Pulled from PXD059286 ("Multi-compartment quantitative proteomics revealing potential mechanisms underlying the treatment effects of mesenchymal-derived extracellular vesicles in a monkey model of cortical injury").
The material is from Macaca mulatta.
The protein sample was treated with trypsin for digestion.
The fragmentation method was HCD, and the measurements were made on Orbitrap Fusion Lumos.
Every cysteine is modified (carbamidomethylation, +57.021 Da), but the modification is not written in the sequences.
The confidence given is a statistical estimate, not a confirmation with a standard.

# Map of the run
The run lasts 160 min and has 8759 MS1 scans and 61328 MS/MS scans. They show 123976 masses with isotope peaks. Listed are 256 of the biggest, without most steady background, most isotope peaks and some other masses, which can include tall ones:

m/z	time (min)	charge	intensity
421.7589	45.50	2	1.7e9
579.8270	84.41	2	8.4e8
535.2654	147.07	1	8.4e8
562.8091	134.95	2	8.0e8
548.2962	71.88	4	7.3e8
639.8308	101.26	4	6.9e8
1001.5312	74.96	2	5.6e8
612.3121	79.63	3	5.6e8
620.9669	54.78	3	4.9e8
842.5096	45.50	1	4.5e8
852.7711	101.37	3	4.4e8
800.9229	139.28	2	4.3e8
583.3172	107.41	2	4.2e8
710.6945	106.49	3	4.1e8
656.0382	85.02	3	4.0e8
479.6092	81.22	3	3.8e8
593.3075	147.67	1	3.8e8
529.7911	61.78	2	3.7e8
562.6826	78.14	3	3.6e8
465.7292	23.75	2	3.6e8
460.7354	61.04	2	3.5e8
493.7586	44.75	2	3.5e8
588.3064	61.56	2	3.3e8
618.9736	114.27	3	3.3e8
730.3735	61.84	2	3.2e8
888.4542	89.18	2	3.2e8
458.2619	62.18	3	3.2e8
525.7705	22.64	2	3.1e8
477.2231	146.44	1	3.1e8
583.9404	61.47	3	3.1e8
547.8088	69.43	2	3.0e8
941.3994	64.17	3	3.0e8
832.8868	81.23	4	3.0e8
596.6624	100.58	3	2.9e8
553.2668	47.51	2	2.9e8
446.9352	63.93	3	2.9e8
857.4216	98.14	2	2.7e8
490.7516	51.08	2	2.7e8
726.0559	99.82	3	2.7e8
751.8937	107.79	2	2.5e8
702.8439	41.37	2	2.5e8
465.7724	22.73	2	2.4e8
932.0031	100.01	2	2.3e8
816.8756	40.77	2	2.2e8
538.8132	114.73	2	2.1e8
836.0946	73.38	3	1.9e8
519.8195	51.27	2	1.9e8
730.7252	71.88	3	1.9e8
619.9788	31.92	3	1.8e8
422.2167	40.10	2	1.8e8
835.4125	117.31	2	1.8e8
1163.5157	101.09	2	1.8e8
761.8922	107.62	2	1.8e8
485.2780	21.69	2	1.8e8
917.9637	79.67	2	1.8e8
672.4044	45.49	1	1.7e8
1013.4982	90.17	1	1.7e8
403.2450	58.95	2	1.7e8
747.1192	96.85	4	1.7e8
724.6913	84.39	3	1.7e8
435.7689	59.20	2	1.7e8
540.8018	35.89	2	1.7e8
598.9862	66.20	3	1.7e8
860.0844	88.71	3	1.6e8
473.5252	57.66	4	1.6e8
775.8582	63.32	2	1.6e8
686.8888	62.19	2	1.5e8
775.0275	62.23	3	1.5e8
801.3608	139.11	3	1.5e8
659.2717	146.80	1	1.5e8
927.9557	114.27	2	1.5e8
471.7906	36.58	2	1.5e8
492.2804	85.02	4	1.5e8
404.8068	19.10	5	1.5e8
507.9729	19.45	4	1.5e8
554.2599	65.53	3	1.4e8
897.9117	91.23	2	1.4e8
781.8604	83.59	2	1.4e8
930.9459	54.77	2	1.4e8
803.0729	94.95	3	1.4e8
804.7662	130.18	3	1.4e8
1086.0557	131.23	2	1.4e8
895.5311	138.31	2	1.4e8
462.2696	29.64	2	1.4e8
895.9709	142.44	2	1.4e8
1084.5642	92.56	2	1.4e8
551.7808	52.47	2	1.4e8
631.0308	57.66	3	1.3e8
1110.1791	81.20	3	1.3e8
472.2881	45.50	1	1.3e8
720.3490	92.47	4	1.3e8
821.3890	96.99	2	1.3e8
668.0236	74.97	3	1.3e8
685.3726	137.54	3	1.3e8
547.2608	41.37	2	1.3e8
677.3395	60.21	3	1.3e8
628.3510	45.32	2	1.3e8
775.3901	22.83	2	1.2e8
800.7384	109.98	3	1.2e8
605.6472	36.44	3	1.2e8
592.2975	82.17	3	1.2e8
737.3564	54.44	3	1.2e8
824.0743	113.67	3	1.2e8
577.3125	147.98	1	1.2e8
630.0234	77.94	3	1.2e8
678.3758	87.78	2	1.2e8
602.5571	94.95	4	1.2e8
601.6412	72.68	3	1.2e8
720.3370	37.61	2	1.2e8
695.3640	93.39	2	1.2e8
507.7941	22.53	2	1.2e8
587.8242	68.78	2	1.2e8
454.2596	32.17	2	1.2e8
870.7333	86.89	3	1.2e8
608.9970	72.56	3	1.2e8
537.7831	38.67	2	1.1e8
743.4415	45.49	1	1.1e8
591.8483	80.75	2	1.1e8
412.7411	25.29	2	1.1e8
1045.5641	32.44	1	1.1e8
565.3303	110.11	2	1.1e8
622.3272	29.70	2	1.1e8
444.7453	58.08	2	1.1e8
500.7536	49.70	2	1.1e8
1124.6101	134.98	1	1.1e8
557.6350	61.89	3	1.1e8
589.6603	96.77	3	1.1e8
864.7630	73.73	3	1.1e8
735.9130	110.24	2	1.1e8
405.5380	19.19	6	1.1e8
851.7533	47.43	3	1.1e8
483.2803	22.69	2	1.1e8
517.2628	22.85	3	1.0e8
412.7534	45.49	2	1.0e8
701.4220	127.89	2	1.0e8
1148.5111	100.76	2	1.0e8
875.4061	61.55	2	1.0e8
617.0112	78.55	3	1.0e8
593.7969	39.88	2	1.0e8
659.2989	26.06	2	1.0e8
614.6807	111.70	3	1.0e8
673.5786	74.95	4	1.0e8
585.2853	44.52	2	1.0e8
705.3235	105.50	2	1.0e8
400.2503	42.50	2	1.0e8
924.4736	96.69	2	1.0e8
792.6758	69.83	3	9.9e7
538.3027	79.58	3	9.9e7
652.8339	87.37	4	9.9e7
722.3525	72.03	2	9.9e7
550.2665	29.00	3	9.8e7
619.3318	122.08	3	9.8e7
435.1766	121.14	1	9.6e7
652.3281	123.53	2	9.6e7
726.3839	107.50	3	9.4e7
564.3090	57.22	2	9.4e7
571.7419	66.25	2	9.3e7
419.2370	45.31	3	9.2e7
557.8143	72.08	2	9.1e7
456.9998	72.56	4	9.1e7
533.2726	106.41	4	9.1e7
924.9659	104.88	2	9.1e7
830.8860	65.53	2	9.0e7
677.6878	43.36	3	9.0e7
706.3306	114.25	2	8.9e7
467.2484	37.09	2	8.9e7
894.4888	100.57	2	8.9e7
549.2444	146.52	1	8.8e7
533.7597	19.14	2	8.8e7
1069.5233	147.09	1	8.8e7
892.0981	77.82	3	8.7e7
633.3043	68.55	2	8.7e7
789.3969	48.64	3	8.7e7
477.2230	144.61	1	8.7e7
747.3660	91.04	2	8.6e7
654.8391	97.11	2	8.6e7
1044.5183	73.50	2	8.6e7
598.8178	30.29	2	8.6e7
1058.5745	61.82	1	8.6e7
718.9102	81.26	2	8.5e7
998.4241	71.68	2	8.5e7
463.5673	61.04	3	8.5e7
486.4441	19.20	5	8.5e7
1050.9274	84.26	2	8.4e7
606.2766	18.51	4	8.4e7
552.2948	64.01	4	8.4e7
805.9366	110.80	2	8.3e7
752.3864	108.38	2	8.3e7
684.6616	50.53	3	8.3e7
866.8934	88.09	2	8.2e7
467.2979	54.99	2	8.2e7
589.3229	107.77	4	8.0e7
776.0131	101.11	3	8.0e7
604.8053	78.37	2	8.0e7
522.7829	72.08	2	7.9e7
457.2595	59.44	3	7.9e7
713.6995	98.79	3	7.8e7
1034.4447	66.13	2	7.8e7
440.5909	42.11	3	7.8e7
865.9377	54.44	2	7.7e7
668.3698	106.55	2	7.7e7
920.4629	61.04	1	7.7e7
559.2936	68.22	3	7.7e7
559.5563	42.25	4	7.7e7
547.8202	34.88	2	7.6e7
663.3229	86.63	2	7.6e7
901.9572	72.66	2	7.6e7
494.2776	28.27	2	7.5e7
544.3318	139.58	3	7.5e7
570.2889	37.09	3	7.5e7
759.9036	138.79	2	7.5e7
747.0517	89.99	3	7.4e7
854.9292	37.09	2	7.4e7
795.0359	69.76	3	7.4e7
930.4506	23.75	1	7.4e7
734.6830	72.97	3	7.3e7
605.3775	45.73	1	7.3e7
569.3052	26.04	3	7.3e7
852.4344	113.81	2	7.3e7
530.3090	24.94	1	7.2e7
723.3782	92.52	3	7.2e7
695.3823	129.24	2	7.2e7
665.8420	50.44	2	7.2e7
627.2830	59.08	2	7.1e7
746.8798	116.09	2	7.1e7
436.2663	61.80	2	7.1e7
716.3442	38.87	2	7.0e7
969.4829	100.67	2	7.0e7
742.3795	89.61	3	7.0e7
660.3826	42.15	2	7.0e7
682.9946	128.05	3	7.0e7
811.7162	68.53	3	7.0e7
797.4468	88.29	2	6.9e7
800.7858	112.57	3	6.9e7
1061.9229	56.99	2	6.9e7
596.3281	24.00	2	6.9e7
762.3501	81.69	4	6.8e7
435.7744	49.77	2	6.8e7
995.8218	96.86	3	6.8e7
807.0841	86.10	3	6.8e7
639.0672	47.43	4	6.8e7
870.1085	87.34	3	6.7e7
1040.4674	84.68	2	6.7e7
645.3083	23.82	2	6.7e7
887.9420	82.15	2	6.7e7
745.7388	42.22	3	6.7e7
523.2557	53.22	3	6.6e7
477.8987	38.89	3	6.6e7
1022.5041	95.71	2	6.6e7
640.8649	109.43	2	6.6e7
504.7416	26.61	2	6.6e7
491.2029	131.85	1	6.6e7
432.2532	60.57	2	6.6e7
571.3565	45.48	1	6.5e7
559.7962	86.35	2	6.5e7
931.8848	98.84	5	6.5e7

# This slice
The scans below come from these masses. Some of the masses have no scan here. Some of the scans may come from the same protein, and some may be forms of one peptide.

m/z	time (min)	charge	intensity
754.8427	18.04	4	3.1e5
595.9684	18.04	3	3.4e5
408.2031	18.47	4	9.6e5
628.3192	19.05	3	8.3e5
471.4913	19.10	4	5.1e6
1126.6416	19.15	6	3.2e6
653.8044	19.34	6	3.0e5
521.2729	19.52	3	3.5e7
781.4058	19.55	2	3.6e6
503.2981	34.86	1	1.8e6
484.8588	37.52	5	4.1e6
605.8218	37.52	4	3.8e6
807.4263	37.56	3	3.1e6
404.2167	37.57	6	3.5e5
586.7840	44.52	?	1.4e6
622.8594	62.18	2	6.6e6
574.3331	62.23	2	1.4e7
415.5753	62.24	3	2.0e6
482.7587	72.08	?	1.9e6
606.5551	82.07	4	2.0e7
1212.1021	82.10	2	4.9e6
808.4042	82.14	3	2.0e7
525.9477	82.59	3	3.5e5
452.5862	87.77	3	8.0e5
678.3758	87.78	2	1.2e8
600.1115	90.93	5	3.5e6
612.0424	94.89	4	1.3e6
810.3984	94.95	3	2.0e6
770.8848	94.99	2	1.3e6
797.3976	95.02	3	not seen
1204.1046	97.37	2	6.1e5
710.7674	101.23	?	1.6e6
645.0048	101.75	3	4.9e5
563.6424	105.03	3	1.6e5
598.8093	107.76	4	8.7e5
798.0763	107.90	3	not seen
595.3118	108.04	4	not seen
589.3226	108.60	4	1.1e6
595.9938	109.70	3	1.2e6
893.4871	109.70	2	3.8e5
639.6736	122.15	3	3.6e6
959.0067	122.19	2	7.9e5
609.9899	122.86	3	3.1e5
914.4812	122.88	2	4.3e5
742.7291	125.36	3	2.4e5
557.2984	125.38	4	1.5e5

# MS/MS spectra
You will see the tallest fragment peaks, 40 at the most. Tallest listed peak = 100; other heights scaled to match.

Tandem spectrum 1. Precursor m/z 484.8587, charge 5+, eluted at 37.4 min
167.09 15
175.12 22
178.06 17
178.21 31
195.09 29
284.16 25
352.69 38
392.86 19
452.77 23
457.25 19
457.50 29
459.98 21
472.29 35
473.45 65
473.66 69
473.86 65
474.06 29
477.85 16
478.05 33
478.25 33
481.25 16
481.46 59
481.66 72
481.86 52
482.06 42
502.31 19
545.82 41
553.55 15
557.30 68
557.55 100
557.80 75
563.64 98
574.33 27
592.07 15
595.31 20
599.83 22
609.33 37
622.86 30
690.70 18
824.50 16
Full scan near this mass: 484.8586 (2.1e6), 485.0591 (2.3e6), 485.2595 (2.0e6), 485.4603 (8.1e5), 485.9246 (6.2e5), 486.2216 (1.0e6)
Best hit: GHRPFHCRQPGSVYRLPSLR (very high)
Peak identities:
- y1, 175.12
- y4, 472.29
- y7²⁺, 452.77
- y8²⁺, 502.31
- y9²⁺, 545.82
- y10²⁺, 574.33
- y11²⁺, 622.86
- y14³⁺, 563.64
- y15³⁺, 609.33
- y17³⁺, 690.70
- y19⁵⁺, 473.45
- b2, 195.09
- b5, 595.31
- b9³⁺, 392.86
- a2, 167.09
- prec-H2O⁵⁺, 481.25
- prec-NH3⁵⁺, 481.46
- y19⁵⁺ 13C, 473.66
- y19⁵⁺ 13C2, 473.86
- y19⁵⁺ 13C3, 474.06
- prec-NH3⁵⁺ 13C, 481.66
- prec-NH3⁵⁺ 13C2, 481.86
- prec-NH3⁵⁺ 13C3, 482.06

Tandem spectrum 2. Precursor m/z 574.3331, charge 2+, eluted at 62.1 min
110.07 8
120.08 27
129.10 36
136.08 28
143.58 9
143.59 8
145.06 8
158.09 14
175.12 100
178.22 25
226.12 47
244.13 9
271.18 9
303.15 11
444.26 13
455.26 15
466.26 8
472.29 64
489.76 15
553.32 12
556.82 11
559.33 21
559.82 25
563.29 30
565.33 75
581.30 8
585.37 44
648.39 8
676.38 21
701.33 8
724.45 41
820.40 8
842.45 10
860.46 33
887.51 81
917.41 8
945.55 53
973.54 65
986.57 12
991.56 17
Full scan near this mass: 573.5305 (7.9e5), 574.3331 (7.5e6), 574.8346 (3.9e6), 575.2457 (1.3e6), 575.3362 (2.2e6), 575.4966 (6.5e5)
Best hit: GSVYRLPSLR (very high)
Peak identities:
- y1, 175.12
- y4, 472.29
- y5, 585.37
- b2, 145.06
- b3, 244.13
- b5, 563.29
- b6, 676.38
- b8, 860.46
- b9, 973.54
- y1-NH3, 158.09
- y2-NH3, 271.18
- y4-NH3, 455.26
- y6-NH3, 724.45
- y7-NH3, 887.51
- y7-NH3²⁺, 444.26
- y8-NH3, 986.57
- b3-H2O, 226.12
- b8-H2O, 842.45
- a6, 648.39
- a9, 945.55
- prec-H2O²⁺, 565.33
- imm Y, 136.08

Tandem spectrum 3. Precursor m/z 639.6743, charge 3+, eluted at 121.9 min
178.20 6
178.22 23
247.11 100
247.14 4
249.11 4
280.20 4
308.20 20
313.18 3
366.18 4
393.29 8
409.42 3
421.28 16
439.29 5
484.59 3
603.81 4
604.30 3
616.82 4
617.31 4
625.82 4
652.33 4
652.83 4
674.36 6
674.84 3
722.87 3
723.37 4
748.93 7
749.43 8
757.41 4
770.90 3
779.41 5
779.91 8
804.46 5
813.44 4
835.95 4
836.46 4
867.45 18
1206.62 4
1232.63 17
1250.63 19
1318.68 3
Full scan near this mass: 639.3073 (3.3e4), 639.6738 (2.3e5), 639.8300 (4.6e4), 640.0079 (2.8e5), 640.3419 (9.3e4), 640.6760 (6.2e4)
Best hit: DHLHGPPLPQGTPPLLPM (high)
Peak identities:
- y2, 247.11
- b3, 366.18
- b8, 867.45
- b12, 1250.63
- b12²⁺, 625.82
- b13²⁺, 674.36
- b14²⁺, 722.87
- b15²⁺, 779.41
- b16²⁺, 835.95
- b12-H2O, 1232.63
- b12-H2O²⁺, 616.82
- b12-NH3²⁺, 617.31
- b15-NH3²⁺, 770.90
- int PPL, 308.20
- int PPLL, 421.28
- b14²⁺ 13C, 723.37
- b15²⁺ 13C, 779.91

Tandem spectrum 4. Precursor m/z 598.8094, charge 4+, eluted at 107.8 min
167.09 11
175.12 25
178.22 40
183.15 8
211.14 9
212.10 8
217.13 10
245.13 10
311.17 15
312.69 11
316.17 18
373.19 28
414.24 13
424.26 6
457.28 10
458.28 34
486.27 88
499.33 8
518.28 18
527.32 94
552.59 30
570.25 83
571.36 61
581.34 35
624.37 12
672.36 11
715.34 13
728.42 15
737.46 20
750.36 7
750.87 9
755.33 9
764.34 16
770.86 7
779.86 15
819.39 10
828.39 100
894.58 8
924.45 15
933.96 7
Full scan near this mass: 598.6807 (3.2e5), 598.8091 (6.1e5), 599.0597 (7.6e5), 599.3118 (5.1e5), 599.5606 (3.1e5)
Best hit: KGEVLPLPEANFPSFPLPHHK and a calcium ion in place of two protons (+37.947 Da), position not fixed by the fragments (low)
Peak identities:
- y4, 518.28
- y6, 728.42
- y13²⁺, 779.86
- y14²⁺, 828.39
- y14³⁺, 552.59
- b4, 414.24
- b5, 527.32
- b6, 624.37
- b6²⁺, 312.69
- b7, 737.46
- y13-H2O²⁺, 770.86
- y16-H2O²⁺, 924.45
- b14-H2O²⁺, 750.36
- a5, 499.33
- b14-H2O²⁺ 13C, 750.87

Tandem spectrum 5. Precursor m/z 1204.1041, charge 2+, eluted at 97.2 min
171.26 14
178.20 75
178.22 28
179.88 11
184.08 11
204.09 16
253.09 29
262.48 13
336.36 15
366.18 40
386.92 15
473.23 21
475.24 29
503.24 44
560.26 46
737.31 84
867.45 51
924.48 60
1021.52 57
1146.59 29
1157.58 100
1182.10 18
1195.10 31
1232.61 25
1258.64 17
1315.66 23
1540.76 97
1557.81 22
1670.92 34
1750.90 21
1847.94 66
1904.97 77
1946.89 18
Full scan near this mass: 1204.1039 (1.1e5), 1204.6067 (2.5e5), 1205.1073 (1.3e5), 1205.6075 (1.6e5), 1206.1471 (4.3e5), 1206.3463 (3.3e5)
Compared with scan 3, the neutral mass is about 490.19 Da heavier. Recurring here: scan 3's b3 and b8. Moved by the same mass: scan 3's y2 to 737.31 (y6 here).
Best hit: DHLHGPPLPQGTPPLLPMSCSR (very high)
Peak identities:
- y6, 737.31
- y10, 1157.58
- y11, 1258.64
- y12, 1315.66
- y14, 1540.76
- y16, 1750.90
- y17, 1847.94
- y17²⁺, 924.48
- y18, 1904.97
- y19²⁺, 1021.52
- y21²⁺, 1146.59
- b2, 253.09
- b3, 366.18
- b4, 503.24
- b5, 560.26
- b8, 867.45
- b15, 1557.81
- b16, 1670.92
- b12-H2O, 1232.61
- a4, 475.24
- prec-H2O²⁺, 1195.10

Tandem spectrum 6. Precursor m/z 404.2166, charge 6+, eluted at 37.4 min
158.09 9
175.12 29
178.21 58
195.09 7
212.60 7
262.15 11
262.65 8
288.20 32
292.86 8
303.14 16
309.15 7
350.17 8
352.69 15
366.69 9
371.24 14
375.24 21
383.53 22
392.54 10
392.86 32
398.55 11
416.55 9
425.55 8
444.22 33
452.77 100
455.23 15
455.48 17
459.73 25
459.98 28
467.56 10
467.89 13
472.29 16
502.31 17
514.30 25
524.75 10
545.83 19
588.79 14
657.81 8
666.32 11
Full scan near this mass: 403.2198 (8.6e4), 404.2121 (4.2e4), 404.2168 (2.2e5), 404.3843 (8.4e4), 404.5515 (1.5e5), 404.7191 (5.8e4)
The same neutral mass as scan 1, at another charge and at about the same time. Recurring here: that scan's b2, b9³⁺, y1, y4, y7²⁺, y8²⁺ and y9²⁺.
Best hit: GHRPFHCRQPGSVYRLPSLR (very high)
Peak identities:
- y1, 175.12
- y2, 288.20
- y3, 375.24
- y4, 472.29
- y6²⁺, 371.24
- y7²⁺, 452.77
- y8²⁺, 502.31
- y9²⁺, 545.83
- b2, 195.09
- b6²⁺, 366.69
- b8²⁺, 524.75
- b8³⁺, 350.17
- b9²⁺, 588.79
- b9³⁺, 392.86
- b11³⁺, 444.22
- y1-NH3, 158.09

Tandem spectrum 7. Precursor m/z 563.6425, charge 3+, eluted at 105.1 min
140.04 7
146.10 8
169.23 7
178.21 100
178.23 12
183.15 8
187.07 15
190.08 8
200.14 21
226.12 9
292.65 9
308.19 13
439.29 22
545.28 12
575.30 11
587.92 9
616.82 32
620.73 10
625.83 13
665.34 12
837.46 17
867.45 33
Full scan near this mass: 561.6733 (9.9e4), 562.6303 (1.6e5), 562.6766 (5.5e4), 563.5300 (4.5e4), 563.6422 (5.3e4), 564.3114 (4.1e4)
Best hit: DHLHGPPLPQGTPPLL (low)
Peak identities:
- y4, 439.29
- b8, 867.45
- b11²⁺, 575.30
- b12²⁺, 625.83
- b12-H2O²⁺, 616.82
- b13-H2O²⁺, 665.34
- int PPL, 308.19

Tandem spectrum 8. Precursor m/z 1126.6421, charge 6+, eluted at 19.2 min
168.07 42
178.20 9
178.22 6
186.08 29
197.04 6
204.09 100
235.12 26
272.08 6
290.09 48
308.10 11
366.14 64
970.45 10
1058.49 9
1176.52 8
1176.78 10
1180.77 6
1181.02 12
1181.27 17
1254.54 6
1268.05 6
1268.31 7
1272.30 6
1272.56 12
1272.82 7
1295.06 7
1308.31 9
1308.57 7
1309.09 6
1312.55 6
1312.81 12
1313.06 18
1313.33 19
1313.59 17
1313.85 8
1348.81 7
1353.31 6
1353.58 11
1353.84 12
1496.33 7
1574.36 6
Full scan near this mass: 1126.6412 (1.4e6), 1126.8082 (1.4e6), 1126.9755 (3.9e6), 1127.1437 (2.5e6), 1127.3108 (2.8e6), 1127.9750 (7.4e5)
Best hit: none found

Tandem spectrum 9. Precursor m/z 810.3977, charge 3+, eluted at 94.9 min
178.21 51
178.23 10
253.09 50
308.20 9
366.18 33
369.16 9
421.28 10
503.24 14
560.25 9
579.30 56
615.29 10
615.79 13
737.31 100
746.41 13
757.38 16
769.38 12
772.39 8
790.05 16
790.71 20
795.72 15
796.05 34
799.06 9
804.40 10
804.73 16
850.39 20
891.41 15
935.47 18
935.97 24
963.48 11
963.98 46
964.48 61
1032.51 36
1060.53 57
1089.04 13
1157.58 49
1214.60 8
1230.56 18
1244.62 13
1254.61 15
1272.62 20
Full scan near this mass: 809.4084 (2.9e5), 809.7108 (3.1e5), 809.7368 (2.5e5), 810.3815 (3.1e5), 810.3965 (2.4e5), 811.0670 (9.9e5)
Best hit: unassigned

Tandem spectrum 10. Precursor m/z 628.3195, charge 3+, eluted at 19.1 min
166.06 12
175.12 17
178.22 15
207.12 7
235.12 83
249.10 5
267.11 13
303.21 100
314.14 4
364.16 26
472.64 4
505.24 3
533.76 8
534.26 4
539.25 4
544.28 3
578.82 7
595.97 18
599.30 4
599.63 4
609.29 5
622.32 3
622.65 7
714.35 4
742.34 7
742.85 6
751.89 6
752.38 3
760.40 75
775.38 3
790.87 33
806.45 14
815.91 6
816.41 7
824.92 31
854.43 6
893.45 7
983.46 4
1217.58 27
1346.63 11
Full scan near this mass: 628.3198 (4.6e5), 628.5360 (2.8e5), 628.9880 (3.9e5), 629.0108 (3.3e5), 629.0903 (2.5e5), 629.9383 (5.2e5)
Best hit: PHEPHEHGRPPPPDKR (high)
Peak identities:
- y1, 175.12
- y2, 303.21
- y7, 806.45
- y10²⁺, 578.82
- y13²⁺, 760.40
- y14²⁺, 824.92
- y15²⁺, 893.45
- y15³⁺, 595.97
- b2, 235.12
- b3, 364.16
- b9²⁺, 539.25
- b14²⁺, 790.87
- y13-NH3²⁺, 751.89
- y14-H2O²⁺, 815.91
- y14-NH3²⁺, 816.41
- a2, 207.12
- prec-H2O³⁺, 622.32
- int HE-H2O, 249.10
- int HE, 267.11

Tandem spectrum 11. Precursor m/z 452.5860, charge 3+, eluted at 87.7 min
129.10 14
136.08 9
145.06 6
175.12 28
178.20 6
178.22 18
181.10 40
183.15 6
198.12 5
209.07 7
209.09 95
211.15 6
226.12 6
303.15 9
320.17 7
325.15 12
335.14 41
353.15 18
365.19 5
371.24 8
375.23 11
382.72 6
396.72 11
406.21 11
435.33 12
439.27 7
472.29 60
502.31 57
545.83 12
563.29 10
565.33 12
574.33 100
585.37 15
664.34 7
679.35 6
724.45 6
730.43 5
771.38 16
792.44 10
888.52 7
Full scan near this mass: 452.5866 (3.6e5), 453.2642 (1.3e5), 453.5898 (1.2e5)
Relative to scan 2, this peptide measures about 208.08 Da heavier. Recurring here: that scan's y1, y4 and y5. Moved by the same mass: that scan's b2 to 353.15 (b4 here), b5 to 771.38 (b7 here).
Best hit: [-17.0265]-QPGSVYRLPSLR (very high)
Peak identities:
- y1, 175.12
- y3, 375.23
- y4, 472.29
- y5, 585.37
- y6²⁺, 371.24
- y8²⁺, 502.31
- y9²⁺, 545.83
- y10²⁺, 574.33
- b2, 209.09
- b4, 353.15
- b7, 771.38
- y6-NH3, 724.45
- y10-H2O²⁺, 565.33
- b4-H2O, 335.14
- a2, 181.10
- a4, 325.15
- int GS, 145.06
- int LP-CO, 183.15
- int LP, 211.15
- int YR, 320.17
- imm Y, 136.08

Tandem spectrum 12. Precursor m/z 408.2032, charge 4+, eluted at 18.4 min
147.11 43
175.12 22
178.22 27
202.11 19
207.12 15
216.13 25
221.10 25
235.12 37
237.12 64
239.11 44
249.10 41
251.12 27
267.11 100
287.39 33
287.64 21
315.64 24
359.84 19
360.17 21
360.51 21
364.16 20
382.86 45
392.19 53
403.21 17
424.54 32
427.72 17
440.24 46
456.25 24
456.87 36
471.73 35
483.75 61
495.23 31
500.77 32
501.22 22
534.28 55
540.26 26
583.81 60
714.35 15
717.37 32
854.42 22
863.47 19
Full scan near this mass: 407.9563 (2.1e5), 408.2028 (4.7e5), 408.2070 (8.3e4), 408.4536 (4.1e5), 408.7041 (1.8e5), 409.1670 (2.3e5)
Best hit: HEPHEHGRPPPPDK (very high)
Peak identities:
- y1, 147.11
- y4, 456.25
- y8, 863.47
- y9²⁺, 500.77
- b2, 267.11
- b3, 364.16
- b4, 501.22
- b4²⁺, 251.12
- b5²⁺, 315.64
- b9³⁺, 359.84
- b10³⁺, 392.19
- b11³⁺, 424.54
- b13³⁺, 495.23
- b2-H2O, 249.10
- a2, 239.11
- b9³⁺ 13C, 360.17

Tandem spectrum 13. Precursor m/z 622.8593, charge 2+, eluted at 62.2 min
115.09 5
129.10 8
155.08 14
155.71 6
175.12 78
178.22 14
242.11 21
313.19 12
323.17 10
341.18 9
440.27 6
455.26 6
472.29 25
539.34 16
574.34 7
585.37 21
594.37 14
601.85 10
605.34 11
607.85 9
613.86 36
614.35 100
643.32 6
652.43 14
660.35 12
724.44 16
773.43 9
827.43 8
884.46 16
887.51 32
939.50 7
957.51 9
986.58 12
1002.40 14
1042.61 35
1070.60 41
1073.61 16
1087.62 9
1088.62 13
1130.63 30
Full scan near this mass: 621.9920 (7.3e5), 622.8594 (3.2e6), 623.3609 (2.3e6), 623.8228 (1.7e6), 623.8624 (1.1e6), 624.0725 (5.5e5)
Compared with scan 2, the neutral mass is about 97.05 Da heavier. The peaks in common include that scan's y1, y4 and y5. Moved by the same mass: that scan's b2 to 242.11 (b3 here), b3 to 341.18 (b4 here), b5 to 660.35 (b6 here), b6 to 773.43 (b7 here), b8 to 957.51 (b9 here).
Best hit: PGSVYRLPSLR (very high)
Peak identities:
- y1, 175.12
- y4, 472.29
- y5, 585.37
- y10²⁺, 574.34
- b2, 155.08
- b3, 242.11
- b4, 341.18
- b6, 660.35
- b7, 773.43
- b9, 957.51
- b10, 1070.60
- y4-NH3, 455.26
- y6-NH3, 724.44
- y7-NH3, 887.51
- y8-NH3, 986.58
- y9-NH3, 1073.61
- y10-NH3, 1130.63
- b4-H2O, 323.17
- b6-NH3, 643.32
- b9-H2O, 939.50
- a4, 313.19
- a10, 1042.61
- prec-H2O²⁺, 613.86
- prec-NH3²⁺, 614.35

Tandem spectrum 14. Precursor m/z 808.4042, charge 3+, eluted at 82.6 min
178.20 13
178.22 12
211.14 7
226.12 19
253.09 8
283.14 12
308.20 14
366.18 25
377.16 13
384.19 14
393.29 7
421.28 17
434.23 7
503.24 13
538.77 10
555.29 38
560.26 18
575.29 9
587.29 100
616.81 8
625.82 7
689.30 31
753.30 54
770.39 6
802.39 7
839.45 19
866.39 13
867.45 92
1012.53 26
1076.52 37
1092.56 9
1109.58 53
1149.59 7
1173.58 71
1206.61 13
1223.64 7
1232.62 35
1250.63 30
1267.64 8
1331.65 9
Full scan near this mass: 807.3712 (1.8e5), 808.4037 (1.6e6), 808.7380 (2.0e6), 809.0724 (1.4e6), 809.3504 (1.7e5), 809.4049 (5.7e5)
Compared with scan 5, the neutral mass is about 16.00 Da heavier. Recurring here: that scan's b2, b3, b4, b5 and b8. Shifted by that mass: scan 5's y6 to 753.30, y10 to 1173.58, y12 to 1331.65.
Best hit: DHLHGPPLPQGTPPLLPM[+15.9949]SCSR (very high)
Peak identities:
- y6, 753.30
- y6²⁺, 377.16
- y7, 866.39
- y9, 1076.52
- y9²⁺, 538.77
- y10, 1173.58
- y10²⁺, 587.29
- y12, 1331.65
- b2, 253.09
- b3, 366.18
- b4, 503.24
- b5, 560.26
- b8, 867.45
- b8²⁺, 434.23
- b10, 1092.56
- b11, 1149.59
- b11²⁺, 575.29
- b12, 1250.63
- b12²⁺, 625.82
- y6-CH4SO, 689.30
- y7-CH4SO, 802.39
- y9-CH4SO, 1012.53
- y10-CH4SO, 1109.58
- y10-CH4SO²⁺, 555.29
- y12-CH4SO, 1267.64
- b12-H2O, 1232.62
- b12-H2O²⁺, 616.81
- a8, 839.45
- int PL, 211.14
- int PQ, 226.12
- int PQG, 283.14
- int PPL, 308.20
- int PQGT, 384.19
- int PPLL, 421.28

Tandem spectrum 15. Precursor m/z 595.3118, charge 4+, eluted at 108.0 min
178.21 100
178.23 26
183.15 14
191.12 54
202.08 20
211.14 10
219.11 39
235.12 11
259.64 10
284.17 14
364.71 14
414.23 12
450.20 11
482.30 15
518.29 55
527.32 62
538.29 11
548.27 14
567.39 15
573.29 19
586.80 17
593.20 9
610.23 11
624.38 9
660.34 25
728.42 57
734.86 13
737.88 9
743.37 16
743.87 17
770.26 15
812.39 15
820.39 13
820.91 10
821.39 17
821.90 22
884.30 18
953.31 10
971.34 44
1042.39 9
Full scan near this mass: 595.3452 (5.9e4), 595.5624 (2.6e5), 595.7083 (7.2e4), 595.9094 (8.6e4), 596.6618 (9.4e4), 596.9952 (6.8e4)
Best hit: KGEVLPLPEANFPSFPLPHHK, carrying an aluminium ion in place of three protons (+23.958 Da) at an undetermined site (low)
Peak identities:
- y2, 284.17
- y4, 518.29
- y4²⁺, 259.64
- y6, 728.42
- y6²⁺, 364.71
- y14²⁺, 821.39
- b4, 414.23
- b5, 527.32
- b6, 624.38
- b11²⁺, 586.80
- b12²⁺, 660.34
- y14-H2O²⁺, 812.39
- b14-H2O²⁺, 743.37
- b14-NH3²⁺, 743.87
- y14²⁺ 13C, 821.90

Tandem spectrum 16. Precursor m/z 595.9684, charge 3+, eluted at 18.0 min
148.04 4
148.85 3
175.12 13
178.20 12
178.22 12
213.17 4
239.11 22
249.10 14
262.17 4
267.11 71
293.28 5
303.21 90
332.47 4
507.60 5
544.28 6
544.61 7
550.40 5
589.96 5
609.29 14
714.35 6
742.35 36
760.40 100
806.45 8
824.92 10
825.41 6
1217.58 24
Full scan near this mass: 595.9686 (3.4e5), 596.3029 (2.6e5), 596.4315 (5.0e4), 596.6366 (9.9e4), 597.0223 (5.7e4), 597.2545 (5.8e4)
Against scan 10, the neutral mass is about 97.05 Da lighter. Shared peaks include that scan's y1, y2, y7, y13²⁺ and y14²⁺. Moved by the same mass, divided by the ion's charge: scan 10's b3 to 267.11 (b2 here), b14²⁺ to 742.35 (b13²⁺ here).
Best hit: HEPHEHGRPPPPDKR (high)
Peak identities:
- y1, 175.12
- y2, 303.21
- y7, 806.45
- y13²⁺, 760.40
- y14²⁺, 824.92
- b2, 267.11
- b13²⁺, 742.35
- b2-H2O, 249.10
- a2, 239.11
- prec-H2O³⁺, 589.96
- int PHEHGR, 714.35

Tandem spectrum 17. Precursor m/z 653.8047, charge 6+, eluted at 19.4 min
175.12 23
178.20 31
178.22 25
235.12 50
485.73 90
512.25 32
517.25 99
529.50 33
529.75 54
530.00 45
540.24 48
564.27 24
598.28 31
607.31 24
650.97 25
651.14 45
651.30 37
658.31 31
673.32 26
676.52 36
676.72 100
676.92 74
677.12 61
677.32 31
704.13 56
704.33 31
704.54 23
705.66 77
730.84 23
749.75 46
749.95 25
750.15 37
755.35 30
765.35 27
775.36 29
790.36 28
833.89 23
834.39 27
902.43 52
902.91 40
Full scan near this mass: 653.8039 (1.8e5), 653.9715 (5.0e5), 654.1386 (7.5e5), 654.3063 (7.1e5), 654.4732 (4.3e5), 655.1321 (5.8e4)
Best hit: SSDLHPHKHHSHEHHPHGHHPHAHHPHEHGTHR (high)
Peak identities:
- y1, 175.12
- y5, 607.31
- y8²⁺, 485.73
- y11²⁺, 658.31
- y13²⁺, 775.36
- y13³⁺, 517.25
- y17³⁺, 673.32
- y18³⁺, 705.66
- b5, 540.24
- b13²⁺, 765.35
- b14²⁺, 833.89
- b15²⁺, 902.43
- b20³⁺, 790.36
- a5, 512.25
- prec-NH3⁶⁺, 650.97
- int PHAHHP, 677.32
- prec-NH3⁶⁺ 13C, 651.14
- prec-NH3⁶⁺ 13C2, 651.30
- b14²⁺ 13C, 834.39

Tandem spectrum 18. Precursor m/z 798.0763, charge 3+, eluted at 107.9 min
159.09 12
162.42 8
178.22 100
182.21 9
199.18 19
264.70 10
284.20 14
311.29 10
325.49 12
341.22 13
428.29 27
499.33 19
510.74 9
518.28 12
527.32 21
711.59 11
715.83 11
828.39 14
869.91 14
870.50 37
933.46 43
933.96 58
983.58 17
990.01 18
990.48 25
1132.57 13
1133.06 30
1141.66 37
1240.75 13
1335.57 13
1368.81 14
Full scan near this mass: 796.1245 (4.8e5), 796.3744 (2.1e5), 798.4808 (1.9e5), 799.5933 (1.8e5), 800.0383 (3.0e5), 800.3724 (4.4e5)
Best hit: KGEVLPLPEANFPSFPLPHHK with a calcium ion in place of two protons (+37.947 Da) (unlocalised) (low)
Peak identities:
- y4, 518.28
- y14²⁺, 828.39
- y16²⁺, 933.46
- y17²⁺, 990.01
- y20²⁺, 1132.57
- b5, 527.32
- a5, 499.33
- y16²⁺ 13C, 933.96
- y20²⁺ 13C, 1133.06

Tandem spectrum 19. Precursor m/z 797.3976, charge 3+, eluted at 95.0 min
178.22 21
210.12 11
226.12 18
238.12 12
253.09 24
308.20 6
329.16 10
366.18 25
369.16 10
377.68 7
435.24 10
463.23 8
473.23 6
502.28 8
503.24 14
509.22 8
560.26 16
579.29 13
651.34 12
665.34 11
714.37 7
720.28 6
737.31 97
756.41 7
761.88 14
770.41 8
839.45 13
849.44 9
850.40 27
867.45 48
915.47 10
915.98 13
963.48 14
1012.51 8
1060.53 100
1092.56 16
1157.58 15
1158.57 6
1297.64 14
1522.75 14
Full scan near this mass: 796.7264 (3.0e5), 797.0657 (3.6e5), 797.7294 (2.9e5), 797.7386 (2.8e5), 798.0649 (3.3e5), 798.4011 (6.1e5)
Relative to scan 5, this peptide measures about 17.02 Da lighter. Recurring here: that scan's b2, b3, b4, b5, b8, y6 and y10. Shifted by that mass, divided by the ion's charge: scan 5's y17²⁺ to 915.98.
Best hit: DHLHGPPLPQ[-17.0265]GTPPLLPMSCSR (moderate)
Peak identities:
- y4, 509.22
- y6, 737.31
- y6²⁺, 369.16
- y7, 850.40
- y8, 963.48
- y9, 1060.53
- y10, 1157.58
- y10²⁺, 579.29
- y17²⁺, 915.98
- b2, 253.09
- b3, 366.18
- b4, 503.24
- b5, 560.26
- b6²⁺, 329.16
- b7²⁺, 377.68
- b8, 867.45
- b14²⁺, 714.37
- y6-NH3, 720.28
- y12-H2O, 1297.64
- b8-H2O, 849.44
- a8, 839.45
- int PPL, 308.20

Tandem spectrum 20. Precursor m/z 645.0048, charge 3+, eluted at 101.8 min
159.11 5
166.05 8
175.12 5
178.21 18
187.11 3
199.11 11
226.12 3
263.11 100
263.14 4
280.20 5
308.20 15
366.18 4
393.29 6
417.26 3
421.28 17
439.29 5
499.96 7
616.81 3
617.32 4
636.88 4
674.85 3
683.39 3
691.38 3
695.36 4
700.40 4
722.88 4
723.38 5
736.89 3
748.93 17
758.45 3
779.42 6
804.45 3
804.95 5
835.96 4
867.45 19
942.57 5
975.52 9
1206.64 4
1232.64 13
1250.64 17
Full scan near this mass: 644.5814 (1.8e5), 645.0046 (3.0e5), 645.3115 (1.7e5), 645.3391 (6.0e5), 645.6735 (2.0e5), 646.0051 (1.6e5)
Compared with scan 3, this peptide measures about 15.99 Da heavier. Recurring here: scan 3's b3, b8, b12, b14²⁺, b15²⁺ and b16²⁺. Shifted by that mass: scan 3's y2 to 263.11.
Best hit: DHLHGPPLPQGTPPLLPM[+15.9949] (high)
Peak identities:
- y1, 166.05
- y2, 263.11
- y6, 683.39
- b3, 366.18
- b8, 867.45
- b12, 1250.64
- b14²⁺, 722.88
- b15²⁺, 779.42
- b16²⁺, 835.96
- y2-CH4SO, 199.11
- b12-H2O, 1232.64
- b12-H2O²⁺, 616.81
- int PQ, 226.12
- int PPL, 308.20
- int PPLL, 421.28
- b14²⁺ 13C, 723.38

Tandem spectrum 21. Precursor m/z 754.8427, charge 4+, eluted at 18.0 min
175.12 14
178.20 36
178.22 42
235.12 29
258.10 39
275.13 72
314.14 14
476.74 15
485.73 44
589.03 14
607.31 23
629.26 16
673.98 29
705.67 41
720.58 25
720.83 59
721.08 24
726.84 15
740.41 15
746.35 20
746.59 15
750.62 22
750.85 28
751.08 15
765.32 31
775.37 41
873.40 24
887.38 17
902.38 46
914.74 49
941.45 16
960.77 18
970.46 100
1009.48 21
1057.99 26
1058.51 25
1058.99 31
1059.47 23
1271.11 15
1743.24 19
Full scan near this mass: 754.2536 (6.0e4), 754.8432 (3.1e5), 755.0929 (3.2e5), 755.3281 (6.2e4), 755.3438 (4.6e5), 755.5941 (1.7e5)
Compared with scan 17, the neutral mass is about 901.44 Da lighter. Recurring here: that scan's y1, y5, y8²⁺, y13²⁺ and y18³⁺.
Best hit: HHSHEHHPHGHHPHAHHPHEHGTHR (high)
Peak identities:
- y1, 175.12
- y5, 607.31
- y7, 873.40
- y8, 970.46
- y8²⁺, 485.73
- y12²⁺, 726.84
- y13²⁺, 775.37
- y17²⁺, 1009.48
- y18²⁺, 1057.99
- y18³⁺, 705.67
- y23³⁺, 914.74
- b2, 275.13
- b6, 765.32
- b7, 902.38
- int HP, 235.12

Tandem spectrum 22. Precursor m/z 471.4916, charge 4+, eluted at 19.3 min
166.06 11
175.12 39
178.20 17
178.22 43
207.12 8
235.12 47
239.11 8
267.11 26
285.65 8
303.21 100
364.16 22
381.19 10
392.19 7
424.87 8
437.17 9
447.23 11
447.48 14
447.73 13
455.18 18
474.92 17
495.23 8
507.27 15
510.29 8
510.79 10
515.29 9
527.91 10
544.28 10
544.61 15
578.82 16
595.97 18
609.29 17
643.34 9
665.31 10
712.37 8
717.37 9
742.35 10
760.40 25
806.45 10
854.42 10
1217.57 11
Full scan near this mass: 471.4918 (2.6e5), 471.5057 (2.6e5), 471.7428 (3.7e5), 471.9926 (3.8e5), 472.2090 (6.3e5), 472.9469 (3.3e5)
Same neutral mass as scan 10, in a different charge state and at about the same time. Shared peaks include that scan's b2, b3, y1, y2, y7, y10²⁺, y13²⁺ and y15³⁺.
Best hit: PHEPHEHGRPPPPDKR (very high)
Peak identities:
- y1, 175.12
- y2, 303.21
- y4, 515.29
- y7, 806.45
- y9²⁺, 510.29
- y10²⁺, 578.82
- y11²⁺, 643.34
- y12³⁺, 474.92
- y13²⁺, 760.40
- y13³⁺, 507.27
- y15³⁺, 595.97
- y15⁴⁺, 447.23
- b2, 235.12
- b3, 364.16
- b10³⁺, 392.19
- a2, 207.12
- int HE-CO, 239.11
- int HE, 267.11
- y15⁴⁺ 13C, 447.48
- y15⁴⁺ 13C2, 447.73
- y9²⁺ 13C, 510.79

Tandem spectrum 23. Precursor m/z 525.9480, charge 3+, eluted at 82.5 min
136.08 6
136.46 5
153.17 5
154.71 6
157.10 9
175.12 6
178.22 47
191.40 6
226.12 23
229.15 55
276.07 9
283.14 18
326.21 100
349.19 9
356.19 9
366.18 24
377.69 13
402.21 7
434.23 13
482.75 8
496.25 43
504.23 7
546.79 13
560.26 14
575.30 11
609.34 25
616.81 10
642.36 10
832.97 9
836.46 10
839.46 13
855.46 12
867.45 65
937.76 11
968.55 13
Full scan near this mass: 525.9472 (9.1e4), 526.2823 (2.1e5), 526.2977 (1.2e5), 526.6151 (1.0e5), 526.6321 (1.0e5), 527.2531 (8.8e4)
Against scan 5, the neutral mass is about 831.37 Da lighter. Shared peaks include that scan's b3, b5 and b8. Moved by the same mass: scan 5's y10 to 326.21 (y3 here).
Best hit: DHLHGPPLPQGTPPL (very high)
Peak identities:
- y2, 229.15
- y3, 326.21
- b3, 366.18
- b5, 560.26
- b7²⁺, 377.69
- b8, 867.45
- b8²⁺, 434.23
- b9²⁺, 482.75
- b10²⁺, 546.79
- b11²⁺, 575.30
- b12-H2O²⁺, 616.81
- int PQ, 226.12
- int PQG, 283.14

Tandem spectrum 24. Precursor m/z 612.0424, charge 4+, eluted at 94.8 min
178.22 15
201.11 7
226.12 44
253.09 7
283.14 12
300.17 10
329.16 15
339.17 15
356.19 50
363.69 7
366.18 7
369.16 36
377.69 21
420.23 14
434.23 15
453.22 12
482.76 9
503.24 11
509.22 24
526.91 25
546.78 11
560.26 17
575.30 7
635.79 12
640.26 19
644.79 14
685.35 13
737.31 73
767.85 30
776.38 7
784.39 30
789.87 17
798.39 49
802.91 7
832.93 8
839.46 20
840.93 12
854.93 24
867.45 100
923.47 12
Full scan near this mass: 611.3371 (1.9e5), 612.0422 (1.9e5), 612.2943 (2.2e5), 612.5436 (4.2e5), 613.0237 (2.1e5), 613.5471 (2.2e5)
Best hit: unassigned

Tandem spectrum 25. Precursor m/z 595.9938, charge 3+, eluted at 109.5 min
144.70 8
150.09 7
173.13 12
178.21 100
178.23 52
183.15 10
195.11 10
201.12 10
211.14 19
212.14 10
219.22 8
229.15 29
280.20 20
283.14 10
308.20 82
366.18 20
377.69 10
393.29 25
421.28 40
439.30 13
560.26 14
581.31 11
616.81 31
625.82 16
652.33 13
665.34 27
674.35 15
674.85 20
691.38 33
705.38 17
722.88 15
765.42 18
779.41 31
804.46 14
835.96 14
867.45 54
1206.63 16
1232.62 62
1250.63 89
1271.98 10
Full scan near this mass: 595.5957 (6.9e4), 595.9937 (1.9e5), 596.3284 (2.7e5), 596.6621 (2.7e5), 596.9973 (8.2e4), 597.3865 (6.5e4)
Relative to scan 3, this peptide measures about 131.04 Da lighter. Shared peaks include scan 3's b3, b8, b12, b12²⁺, b13²⁺, b14²⁺, b15²⁺ and b16²⁺.
Best hit: DHLHGPPLPQGTPPLLP (very high)
Peak identities:
- y2, 229.15
- y4, 439.30
- b3, 366.18
- b5, 560.26
- b7²⁺, 377.69
- b8, 867.45
- b12, 1250.63
- b12²⁺, 625.82
- b13²⁺, 674.35
- b14²⁺, 722.88
- b15²⁺, 779.41
- b16²⁺, 835.96
- y2-H2O, 211.14
- y4-H2O, 421.28
- y8-H2O, 804.46
- b12-H2O, 1232.62
- b12-H2O²⁺, 616.81
- b13-H2O²⁺, 665.34
- int PP, 195.11
- int PQG, 283.14
- int PPL, 308.20
- b13²⁺ 13C, 674.85

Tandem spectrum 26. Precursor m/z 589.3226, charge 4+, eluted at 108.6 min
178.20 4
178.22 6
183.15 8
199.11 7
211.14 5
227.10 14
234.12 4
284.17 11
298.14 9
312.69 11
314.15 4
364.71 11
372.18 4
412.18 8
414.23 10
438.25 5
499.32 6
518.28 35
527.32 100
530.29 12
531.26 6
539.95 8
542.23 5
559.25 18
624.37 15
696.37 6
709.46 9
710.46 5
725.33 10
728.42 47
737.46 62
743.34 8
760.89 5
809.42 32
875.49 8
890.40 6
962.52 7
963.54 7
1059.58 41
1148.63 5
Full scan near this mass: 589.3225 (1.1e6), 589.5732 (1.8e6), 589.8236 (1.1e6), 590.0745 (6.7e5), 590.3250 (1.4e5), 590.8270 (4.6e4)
Best hit: KGEVLPLPEANFPSFPLPHHK (very high)
Peak identities:
- y2, 284.17
- y4, 518.28
- y6, 728.42
- y6²⁺, 364.71
- y7, 875.49
- y7²⁺, 438.25
- y8, 962.52
- y9, 1059.58
- y9²⁺, 530.29
- y12²⁺, 696.37
- y13²⁺, 760.89
- y14²⁺, 809.42
- y14³⁺, 539.95
- b4, 414.23
- b5, 527.32
- b6, 624.37
- b6²⁺, 312.69
- b7, 737.46
- b11, 1148.63
- b3-NH3, 298.14
- b4-NH3²⁺, 199.11
- a5, 499.32
- a7, 709.46
- int LP-CO, 183.15
- int LP, 211.14
- int PE, 227.10
- int PEAN, 412.18
- int PEANF, 559.25

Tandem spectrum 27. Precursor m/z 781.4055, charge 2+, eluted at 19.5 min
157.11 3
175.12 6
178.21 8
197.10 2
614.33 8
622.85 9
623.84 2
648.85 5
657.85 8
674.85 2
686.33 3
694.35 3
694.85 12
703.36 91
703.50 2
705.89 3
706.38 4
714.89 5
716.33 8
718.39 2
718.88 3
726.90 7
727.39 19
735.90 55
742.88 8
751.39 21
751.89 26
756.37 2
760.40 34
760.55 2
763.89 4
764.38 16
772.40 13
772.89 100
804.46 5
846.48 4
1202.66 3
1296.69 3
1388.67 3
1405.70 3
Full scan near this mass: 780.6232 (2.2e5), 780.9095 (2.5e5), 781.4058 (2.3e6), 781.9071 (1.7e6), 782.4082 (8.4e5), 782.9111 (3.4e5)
Best hit: RGPGKGHRPFHCR (high)
Peak identities:
- y1, 175.12
- y5, 716.33
- y11²⁺, 674.85
- y12, 1405.70
- y12²⁺, 703.36
- b8, 846.48
- b11²⁺, 614.33
- b12²⁺, 694.35
- y1-H2O, 157.11
- y12-NH3, 1388.67
- y12-NH3²⁺, 694.85
- b2-NH3, 197.10
- prec-H2O²⁺, 772.40
- prec-NH3²⁺, 772.89

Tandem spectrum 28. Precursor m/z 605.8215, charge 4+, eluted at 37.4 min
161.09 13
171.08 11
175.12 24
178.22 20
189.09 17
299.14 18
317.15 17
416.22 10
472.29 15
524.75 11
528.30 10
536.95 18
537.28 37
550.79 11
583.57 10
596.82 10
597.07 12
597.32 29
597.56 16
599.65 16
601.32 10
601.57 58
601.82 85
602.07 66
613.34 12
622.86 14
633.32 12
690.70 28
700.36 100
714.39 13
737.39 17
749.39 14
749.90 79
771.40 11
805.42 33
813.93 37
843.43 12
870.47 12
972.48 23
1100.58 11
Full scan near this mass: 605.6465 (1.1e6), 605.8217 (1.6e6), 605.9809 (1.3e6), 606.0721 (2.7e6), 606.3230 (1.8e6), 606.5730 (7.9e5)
The same neutral mass as scan 1, at another charge and at about the same time. The peaks in common include that scan's y1, y4, y11²⁺ and y17³⁺.
Best hit: GHRPFHCRQPGSVYRLPSLR (high)
Peak identities:
- y1, 175.12
- y4, 472.29
- y11²⁺, 622.86
- y17³⁺, 690.70
- b8²⁺, 524.75
- b19³⁺, 749.39
- prec-H2O⁴⁺, 601.32
- prec-NH3⁴⁺, 601.57
- prec-NH3⁴⁺ 13C, 601.82
- prec-NH3⁴⁺ 13C2, 602.07
Looks chimeric with: STQVGEIKEETTSHLR/3 at m/z 605.65, with b2 189.09, b3 317.15, b4 416.22, y6 714.39, y7 843.43, y8 972.48, y9 1100.58

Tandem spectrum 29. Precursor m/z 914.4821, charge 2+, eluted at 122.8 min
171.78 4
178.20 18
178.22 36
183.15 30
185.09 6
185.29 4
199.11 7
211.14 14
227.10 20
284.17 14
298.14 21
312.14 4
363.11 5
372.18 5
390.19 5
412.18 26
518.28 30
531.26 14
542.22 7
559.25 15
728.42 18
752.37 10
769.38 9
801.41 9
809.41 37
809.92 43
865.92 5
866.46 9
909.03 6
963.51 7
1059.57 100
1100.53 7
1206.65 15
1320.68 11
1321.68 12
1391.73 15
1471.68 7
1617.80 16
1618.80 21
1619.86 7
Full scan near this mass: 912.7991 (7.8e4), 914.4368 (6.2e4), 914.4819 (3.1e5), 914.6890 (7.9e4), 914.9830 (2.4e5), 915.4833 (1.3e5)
Compared with scan 26, this peptide measures about 526.31 Da lighter. Recurring here: that scan's y2, y4, y6, y9 and y14²⁺. Shifted by that mass: scan 26's b7 to 211.14 (b2 here).
Best hit: PLPEANFPSFPLPHHK (very high)
Peak identities:
- y2, 284.17
- y4, 518.28
- y6, 728.42
- y9, 1059.57
- y10, 1206.65
- y11, 1320.68
- y12, 1391.73
- y14, 1617.80
- y14²⁺, 809.41
- b2, 211.14
- b7, 769.38
- b10, 1100.53
- b7-NH3, 752.37
- a2, 183.15
- int PS, 185.09
- int PE-CO, 199.11
- int PE, 227.10
- int PEA, 298.14
- int PHH, 372.18
- int PEAN, 412.18
- int PEANF, 559.25
- y14²⁺ 13C, 809.92
- y11 13C, 1321.68
- y14 13C, 1618.80

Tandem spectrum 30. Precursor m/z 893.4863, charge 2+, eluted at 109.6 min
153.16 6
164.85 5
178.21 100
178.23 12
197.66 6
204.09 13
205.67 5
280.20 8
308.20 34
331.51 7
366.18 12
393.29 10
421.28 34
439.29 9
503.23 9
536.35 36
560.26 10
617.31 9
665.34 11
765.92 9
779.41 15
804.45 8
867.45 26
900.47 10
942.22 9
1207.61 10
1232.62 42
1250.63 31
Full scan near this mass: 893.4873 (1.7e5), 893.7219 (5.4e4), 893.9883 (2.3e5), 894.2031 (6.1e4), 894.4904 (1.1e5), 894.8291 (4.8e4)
The same neutral mass as scan 25, at another charge and at about the same time. Recurring here: scan 25's b3, b5, b8, b12, b15²⁺ and y4.
Best hit: DHLHGPPLPQGTPPLLP (high)
Peak identities:
- y4, 439.29
- y5, 536.35
- b3, 366.18
- b4, 503.23
- b5, 560.26
- b8, 867.45
- b12, 1250.63
- b15²⁺, 779.41
- y4-H2O, 421.28
- y8-H2O, 804.45
- b12-H2O, 1232.62
- b12-NH3²⁺, 617.31
- b13-H2O²⁺, 665.34
- int PPL, 308.20

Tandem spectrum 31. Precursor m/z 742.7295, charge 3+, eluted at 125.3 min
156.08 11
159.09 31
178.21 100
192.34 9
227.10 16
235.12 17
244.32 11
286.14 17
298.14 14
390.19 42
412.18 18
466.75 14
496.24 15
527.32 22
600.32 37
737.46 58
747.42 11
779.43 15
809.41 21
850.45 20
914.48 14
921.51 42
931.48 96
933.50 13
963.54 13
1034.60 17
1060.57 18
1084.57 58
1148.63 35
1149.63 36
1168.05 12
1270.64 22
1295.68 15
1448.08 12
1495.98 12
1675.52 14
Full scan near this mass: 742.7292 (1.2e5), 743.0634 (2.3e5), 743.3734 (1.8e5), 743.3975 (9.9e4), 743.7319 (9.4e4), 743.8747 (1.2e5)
Compared with scan 26, the neutral mass is about 128.09 Da lighter. The peaks in common include that scan's b5, b7 and b11. Shifted by that mass: that scan's y2 to 156.08 (y1 here), y4 to 390.19 (y3 here), y6 to 600.32 (y5 here), y9 to 931.48 (y8 here).
Best hit: KGEVLPLPEANFPSFPLPHH (high)
Peak identities:
- y1, 156.08
- y3, 390.19
- y5, 600.32
- y8, 931.48
- b5, 527.32
- b7, 737.46
- b9, 963.54
- b10, 1034.60
- b11, 1148.63
- b12, 1295.68
- b3-NH3, 298.14
- int GEV, 286.14
- int PEAN, 412.18
- b11 13C, 1149.63

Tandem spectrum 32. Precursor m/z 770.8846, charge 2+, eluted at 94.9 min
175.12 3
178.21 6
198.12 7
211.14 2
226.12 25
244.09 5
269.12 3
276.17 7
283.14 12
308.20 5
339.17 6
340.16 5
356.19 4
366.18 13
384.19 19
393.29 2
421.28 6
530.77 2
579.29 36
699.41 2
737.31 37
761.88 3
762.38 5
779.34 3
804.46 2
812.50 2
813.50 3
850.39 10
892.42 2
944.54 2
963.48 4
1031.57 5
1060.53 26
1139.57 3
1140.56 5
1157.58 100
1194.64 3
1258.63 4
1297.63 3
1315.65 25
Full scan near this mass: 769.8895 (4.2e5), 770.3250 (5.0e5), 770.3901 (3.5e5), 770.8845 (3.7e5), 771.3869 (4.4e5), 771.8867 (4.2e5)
Against scan 5, the neutral mass is about 866.44 Da lighter. The peaks in common include scan 5's y6, y10, y11 and y12. Shifted by that mass: scan 5's b16 to 804.46 (b8 here).
Best hit: PQGTPPLLPMSCSR (very high)
Peak identities:
- y1, 175.12
- y6, 737.31
- y7, 850.39
- y8, 963.48
- y9, 1060.53
- y9²⁺, 530.77
- y10, 1157.58
- y10²⁺, 579.29
- y11, 1258.63
- y12, 1315.65
- b2, 226.12
- b3, 283.14
- b4, 384.19
- b8, 804.46
- y10-H2O, 1139.57
- y10-NH3, 1140.56
- b4-H2O, 366.18
- a2, 198.12
- a4, 356.19
- prec-H2O²⁺, 761.88
- prec-NH3²⁺, 762.38
- int PL, 211.14
- int PPL, 308.20
- int PPLL, 421.28

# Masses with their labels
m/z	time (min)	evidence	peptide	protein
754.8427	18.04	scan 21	HHSHEHHPHGHHPHAHHPHEHGTHR	Histidine-rich glycoprotein (G7MJ28)
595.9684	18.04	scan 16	HEPHEHGRPPPPDKR	Histidine-rich glycoprotein (G7MJ28)
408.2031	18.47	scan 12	HEPHEHGRPPPPDK	Histidine-rich glycoprotein (G7MJ28)
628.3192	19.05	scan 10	PHEPHEHGRPPPPDKR	Histidine-rich glycoprotein (G7MJ28)
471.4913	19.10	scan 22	PHEPHEHGRPPPPDKR	Histidine-rich glycoprotein (G7MJ28)
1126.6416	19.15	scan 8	unknown	-
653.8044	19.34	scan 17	SSDLHPHKHHSHEHHPHGHHPHAHHPHEHGTHR	Histidine-rich glycoprotein (G7MJ28)
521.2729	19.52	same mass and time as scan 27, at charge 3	RGPGKGHRPFHCR	Histidine-rich glycoprotein (G7MJ28)
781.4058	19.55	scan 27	RGPGKGHRPFHCR	Histidine-rich glycoprotein (G7MJ28)
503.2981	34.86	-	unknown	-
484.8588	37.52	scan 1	GHRPFHCRQPGSVYRLPSLR	Histidine-rich glycoprotein (G7MJ28)
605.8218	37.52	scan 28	GHRPFHCRQPGSVYRLPSLR	Histidine-rich glycoprotein (G7MJ28)
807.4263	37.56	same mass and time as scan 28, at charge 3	GHRPFHCRQPGSVYRLPSLR	Histidine-rich glycoprotein (G7MJ28)
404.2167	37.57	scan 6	GHRPFHCRQPGSVYRLPSLR	Histidine-rich glycoprotein (G7MJ28)
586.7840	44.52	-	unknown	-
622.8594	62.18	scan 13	PGSVYRLPSLR	Histidine-rich glycoprotein (G7MJ28)
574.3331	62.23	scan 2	GSVYRLPSLR	Histidine-rich glycoprotein (G7MJ28)
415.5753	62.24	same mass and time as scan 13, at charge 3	PGSVYRLPSLR	Histidine-rich glycoprotein (G7MJ28)
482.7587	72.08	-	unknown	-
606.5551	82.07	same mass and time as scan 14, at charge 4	DHLHGPPLPQGTPPLLPM[+15.9949]SCSR	Histidine-rich glycoprotein (G7MJ28)
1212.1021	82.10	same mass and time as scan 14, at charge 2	DHLHGPPLPQGTPPLLPM[+15.9949]SCSR	Histidine-rich glycoprotein (G7MJ28)
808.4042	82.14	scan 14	DHLHGPPLPQGTPPLLPM[+15.9949]SCSR	Histidine-rich glycoprotein (G7MJ28)
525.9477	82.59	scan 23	DHLHGPPLPQGTPPL	Histidine-rich glycoprotein (G7MJ28)
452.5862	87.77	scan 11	[-17.0265]-QPGSVYRLPSLR	Histidine-rich glycoprotein (G7MJ28)
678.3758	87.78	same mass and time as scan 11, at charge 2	[-17.0265]-QPGSVYRLPSLR	Histidine-rich glycoprotein (G7MJ28)
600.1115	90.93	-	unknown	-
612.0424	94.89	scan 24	unknown	-
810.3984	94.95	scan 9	unknown	-
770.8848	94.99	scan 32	PQGTPPLLPMSCSR	Histidine-rich glycoprotein (G7MJ28)
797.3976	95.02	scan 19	DHLHGPPLPQ[-17.0265]GTPPLLPMSCSR (uncertain)	Histidine-rich glycoprotein (G7MJ28), if the peptide is right
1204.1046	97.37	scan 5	DHLHGPPLPQGTPPLLPMSCSR	Histidine-rich glycoprotein (G7MJ28)
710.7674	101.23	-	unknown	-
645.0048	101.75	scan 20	DHLHGPPLPQGTPPLLPM[+15.9949]	Histidine-rich glycoprotein (G7MJ28)
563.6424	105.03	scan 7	DHLHGPPLPQGTPPLL (uncertain)	Histidine-rich glycoprotein (G7MJ28), if the peptide is right
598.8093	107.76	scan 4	KGEVLPLPEANFPSFPLPHHK, carrying a calcium ion in place of two protons (+37.947 Da) at an undetermined site (only a guess)	Histidine-rich glycoprotein (G7MJ28), if the peptide is right
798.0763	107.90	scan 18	KGEVLPLPEANFPSFPLPHHK + a calcium ion in place of two protons (+37.947 Da) (site open) (only a guess)	Histidine-rich glycoprotein (G7MJ28), if the peptide is right
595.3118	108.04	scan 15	KGEVLPLPEANFPSFPLPHHK and an aluminium ion in place of three protons (+23.958 Da), position not fixed by the fragments (only a guess)	Histidine-rich glycoprotein (G7MJ28), if the peptide is right
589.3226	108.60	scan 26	KGEVLPLPEANFPSFPLPHHK	Histidine-rich glycoprotein (G7MJ28)
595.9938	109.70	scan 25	DHLHGPPLPQGTPPLLP	Histidine-rich glycoprotein (G7MJ28)
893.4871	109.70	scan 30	DHLHGPPLPQGTPPLLP	Histidine-rich glycoprotein (G7MJ28)
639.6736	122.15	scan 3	DHLHGPPLPQGTPPLLPM	Histidine-rich glycoprotein (G7MJ28)
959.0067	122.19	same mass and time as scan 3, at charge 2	DHLHGPPLPQGTPPLLPM	Histidine-rich glycoprotein (G7MJ28)
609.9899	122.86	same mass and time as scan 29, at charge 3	PLPEANFPSFPLPHHK	Histidine-rich glycoprotein (G7MJ28)
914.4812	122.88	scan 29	PLPEANFPSFPLPHHK	Histidine-rich glycoprotein (G7MJ28)
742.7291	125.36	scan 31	KGEVLPLPEANFPSFPLPHH	Histidine-rich glycoprotein (G7MJ28)
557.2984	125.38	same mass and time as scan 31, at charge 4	KGEVLPLPEANFPSFPLPHH	Histidine-rich glycoprotein (G7MJ28)

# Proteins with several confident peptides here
- Scans 1, 2, 3, 5, 6, 10, 11, 12, 13, 14, 16, 17, 20, 21, 22, 23, 25, 26, 27, 28, 29, 30, 31 and 32: 18 peptides of Histidine-rich glycoprotein (EGK_11809, G7MJ28). These scans cover residues 290-327, 346-378 and 436-481 of its 520 residues. Scans 4, 7, 15, 18 and 19 may belong here too.